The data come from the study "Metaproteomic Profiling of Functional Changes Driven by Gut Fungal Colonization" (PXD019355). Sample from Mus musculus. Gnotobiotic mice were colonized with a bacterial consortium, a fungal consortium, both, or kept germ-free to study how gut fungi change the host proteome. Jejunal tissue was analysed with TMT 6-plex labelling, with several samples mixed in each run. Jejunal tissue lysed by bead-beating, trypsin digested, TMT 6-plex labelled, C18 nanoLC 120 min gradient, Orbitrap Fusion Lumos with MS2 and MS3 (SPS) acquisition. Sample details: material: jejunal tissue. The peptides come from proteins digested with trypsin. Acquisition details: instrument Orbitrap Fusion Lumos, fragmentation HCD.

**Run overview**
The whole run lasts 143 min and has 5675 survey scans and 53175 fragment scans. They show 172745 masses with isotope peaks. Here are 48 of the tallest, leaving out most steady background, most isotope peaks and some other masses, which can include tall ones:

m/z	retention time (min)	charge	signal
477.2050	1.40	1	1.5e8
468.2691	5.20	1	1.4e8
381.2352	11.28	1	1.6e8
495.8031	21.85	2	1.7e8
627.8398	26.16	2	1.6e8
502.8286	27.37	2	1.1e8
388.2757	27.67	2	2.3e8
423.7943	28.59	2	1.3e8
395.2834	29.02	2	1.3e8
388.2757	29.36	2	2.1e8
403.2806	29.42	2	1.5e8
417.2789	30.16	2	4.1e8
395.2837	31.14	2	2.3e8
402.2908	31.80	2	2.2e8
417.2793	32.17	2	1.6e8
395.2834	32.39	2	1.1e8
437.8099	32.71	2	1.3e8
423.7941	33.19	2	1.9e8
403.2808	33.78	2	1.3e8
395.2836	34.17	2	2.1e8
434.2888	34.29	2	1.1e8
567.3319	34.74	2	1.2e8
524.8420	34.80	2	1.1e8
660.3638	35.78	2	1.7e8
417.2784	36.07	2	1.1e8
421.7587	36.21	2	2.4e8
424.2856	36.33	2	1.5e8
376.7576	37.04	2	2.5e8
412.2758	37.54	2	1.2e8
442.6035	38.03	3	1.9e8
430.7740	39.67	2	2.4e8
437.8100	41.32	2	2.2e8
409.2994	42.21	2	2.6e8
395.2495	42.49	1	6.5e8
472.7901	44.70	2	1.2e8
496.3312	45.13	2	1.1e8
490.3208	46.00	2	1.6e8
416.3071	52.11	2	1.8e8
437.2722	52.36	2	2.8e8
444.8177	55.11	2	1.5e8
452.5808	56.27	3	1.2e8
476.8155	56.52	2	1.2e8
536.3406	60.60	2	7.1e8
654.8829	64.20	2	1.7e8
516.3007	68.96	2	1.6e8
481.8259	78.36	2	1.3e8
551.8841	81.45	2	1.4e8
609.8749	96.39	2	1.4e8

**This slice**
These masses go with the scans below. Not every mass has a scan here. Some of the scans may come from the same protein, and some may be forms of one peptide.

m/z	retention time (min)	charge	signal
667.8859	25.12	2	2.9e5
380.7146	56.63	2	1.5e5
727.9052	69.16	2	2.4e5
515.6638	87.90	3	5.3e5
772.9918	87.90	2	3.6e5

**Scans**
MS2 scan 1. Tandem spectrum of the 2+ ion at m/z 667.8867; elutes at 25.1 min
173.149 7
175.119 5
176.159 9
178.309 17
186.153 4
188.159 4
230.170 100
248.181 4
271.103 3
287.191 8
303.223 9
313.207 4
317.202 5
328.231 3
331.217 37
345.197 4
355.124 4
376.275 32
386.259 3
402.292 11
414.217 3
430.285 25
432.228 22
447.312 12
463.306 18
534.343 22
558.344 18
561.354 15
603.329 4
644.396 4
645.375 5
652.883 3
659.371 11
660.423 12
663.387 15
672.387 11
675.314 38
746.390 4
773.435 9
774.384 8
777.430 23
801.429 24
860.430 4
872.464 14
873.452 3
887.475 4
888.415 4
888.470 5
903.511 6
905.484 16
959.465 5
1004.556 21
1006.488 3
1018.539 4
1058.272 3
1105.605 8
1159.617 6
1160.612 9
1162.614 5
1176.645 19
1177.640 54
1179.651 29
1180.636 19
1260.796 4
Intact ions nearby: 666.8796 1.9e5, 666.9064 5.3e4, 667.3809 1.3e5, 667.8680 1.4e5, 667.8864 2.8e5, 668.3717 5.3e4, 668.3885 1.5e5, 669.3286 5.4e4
Identified fragments: y(1) +K(tmt) at 376.275 | y(2) +S at 463.306 | y(3) +A at 534.343 | y(4) +E at 663.387 | y(5) +N at 777.430 | y(6) +Q at 905.484 | y(7) +V at 1004.556 | b(1) +(tmt)-T at 331.217 | b(2) +V at 430.285 | b(3) +Q at 558.344 | b(4) +N at 672.387 | b(5) +E at 801.429 | b(6) +A at 872.464 | y(4)-H2O at 645.375 | y(6)-H2O at 887.475 | a(1) at 303.223 | a(2) at 402.292 | a(4) at 644.396 | a(5) at 773.435 | p-NH3++ at 659.371 | intact tag at 230.170
Sequence: (tmt)-TVQNEASK(tmt), firm, 99%

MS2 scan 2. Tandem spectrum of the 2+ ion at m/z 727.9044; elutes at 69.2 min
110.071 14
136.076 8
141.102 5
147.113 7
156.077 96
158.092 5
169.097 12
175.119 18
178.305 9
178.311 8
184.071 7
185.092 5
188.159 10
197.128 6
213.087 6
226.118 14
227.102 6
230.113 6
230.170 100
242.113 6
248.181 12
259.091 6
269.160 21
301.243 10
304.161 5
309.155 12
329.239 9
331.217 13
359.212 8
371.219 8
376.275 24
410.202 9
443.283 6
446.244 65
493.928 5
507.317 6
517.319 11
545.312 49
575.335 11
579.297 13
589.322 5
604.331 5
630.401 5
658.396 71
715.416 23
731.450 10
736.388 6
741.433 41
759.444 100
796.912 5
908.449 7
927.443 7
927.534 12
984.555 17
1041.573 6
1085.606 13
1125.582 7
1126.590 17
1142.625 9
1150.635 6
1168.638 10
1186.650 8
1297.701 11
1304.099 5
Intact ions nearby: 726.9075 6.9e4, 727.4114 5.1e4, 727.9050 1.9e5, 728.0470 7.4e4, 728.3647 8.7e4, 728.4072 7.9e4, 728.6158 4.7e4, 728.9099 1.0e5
Identified fragments: y(1) +H at 156.077 | y(2) +I at 269.160 | b(1) +(tmt)-T at 331.217 | b(2) +D at 446.244 | b(3) +V at 545.312 | b(4) +L at 658.396 | b(5) +T at 759.444 | b(7) +PA at 927.534 | b(8) +G at 984.555 | b(9) +T at 1085.606 | b(10) +T at 1186.650 | b(5)-H2O at 741.433 | b(10)-H2O at 1168.638 | a(3) at 517.319 | a(4) at 630.401 | a(5) at 731.450 | internal PA-CO at 141.102 | internal PA at 169.097 | internal PAG at 226.118 | internal AGT at 230.113 | immonium H at 110.071 | intact tag at 230.170
Sequence: (tmt)-TDVLTPAGTTIH, firm, 99%

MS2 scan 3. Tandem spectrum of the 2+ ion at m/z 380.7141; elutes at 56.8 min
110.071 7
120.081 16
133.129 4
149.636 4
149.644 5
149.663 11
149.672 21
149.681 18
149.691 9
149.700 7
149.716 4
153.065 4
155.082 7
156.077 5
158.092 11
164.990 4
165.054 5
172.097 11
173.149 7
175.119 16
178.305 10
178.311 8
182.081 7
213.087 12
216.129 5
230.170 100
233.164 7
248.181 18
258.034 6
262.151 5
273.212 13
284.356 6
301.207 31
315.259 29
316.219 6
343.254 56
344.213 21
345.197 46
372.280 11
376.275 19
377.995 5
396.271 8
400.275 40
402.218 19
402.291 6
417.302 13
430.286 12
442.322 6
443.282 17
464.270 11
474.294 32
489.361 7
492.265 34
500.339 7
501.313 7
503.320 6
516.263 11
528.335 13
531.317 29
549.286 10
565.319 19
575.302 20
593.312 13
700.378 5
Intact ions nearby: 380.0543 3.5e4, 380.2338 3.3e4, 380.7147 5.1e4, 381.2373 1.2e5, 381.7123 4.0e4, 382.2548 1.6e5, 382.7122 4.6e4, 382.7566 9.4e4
Identified fragments: no assignments
Sequence: no peptide assigned

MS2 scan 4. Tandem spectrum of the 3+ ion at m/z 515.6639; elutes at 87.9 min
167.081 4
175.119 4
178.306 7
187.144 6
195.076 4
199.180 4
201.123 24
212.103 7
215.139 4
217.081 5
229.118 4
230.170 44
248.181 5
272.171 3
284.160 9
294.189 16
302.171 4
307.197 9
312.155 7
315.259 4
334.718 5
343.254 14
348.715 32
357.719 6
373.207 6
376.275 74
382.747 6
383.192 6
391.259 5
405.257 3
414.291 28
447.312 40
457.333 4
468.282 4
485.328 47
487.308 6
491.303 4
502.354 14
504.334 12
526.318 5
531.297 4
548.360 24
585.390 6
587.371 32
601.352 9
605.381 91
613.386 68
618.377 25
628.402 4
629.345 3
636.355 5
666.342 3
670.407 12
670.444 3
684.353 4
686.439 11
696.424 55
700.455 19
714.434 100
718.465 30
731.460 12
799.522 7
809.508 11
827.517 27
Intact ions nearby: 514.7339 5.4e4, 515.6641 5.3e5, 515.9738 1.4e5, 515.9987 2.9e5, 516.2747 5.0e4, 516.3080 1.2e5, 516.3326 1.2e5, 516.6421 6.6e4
Identified fragments: y(1) +K(tmt) at 376.275 | y(2) +A at 447.312 | y(3) +T at 548.360 | y(4) +G at 605.381 | y(5) +L at 718.465 | b(1) +(tmt)-I at 343.254 | b(2) +A at 414.291 | b(3) +A at 485.328 | b(4) +Q at 613.386 | b(5) +T at 714.434 | b(6) +L at 827.517 | y(4)-H2O at 587.371 | y(4)-H2O++ at 294.189 | y(5)-H2O at 700.455 | b(5)-H2O at 696.424 | b(6)-H2O at 809.508 | a(1) at 315.259 | a(3) at 457.333 | a(4) at 585.390 | a(5) at 686.439 | a(6) at 799.522 | internal TL-CO at 187.144 | internal TL at 215.139 | intact tag at 230.170
Sequence: (tmt)-IAAQTLLGTAK(tmt), firm, 99%

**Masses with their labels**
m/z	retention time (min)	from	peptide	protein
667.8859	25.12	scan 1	(tmt)-TVQNEASK(tmt)	Fgb
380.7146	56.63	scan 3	unknown	-
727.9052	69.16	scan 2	(tmt)-TDVLTPAGTTIH	Pycr3
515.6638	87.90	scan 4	(tmt)-IAAQTLLGTAK(tmt)	Pycr3
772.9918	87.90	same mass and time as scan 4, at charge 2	(tmt)-IAAQTLLGTAK(tmt)	Pycr3

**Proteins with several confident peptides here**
- Scans 2 and 4: 2 peptides of Pyrroline-5-carboxylate reductase 3 (Pycr3, Q9DCC4). These scans cover residues 208-218 and 232-243 of its 274 residues.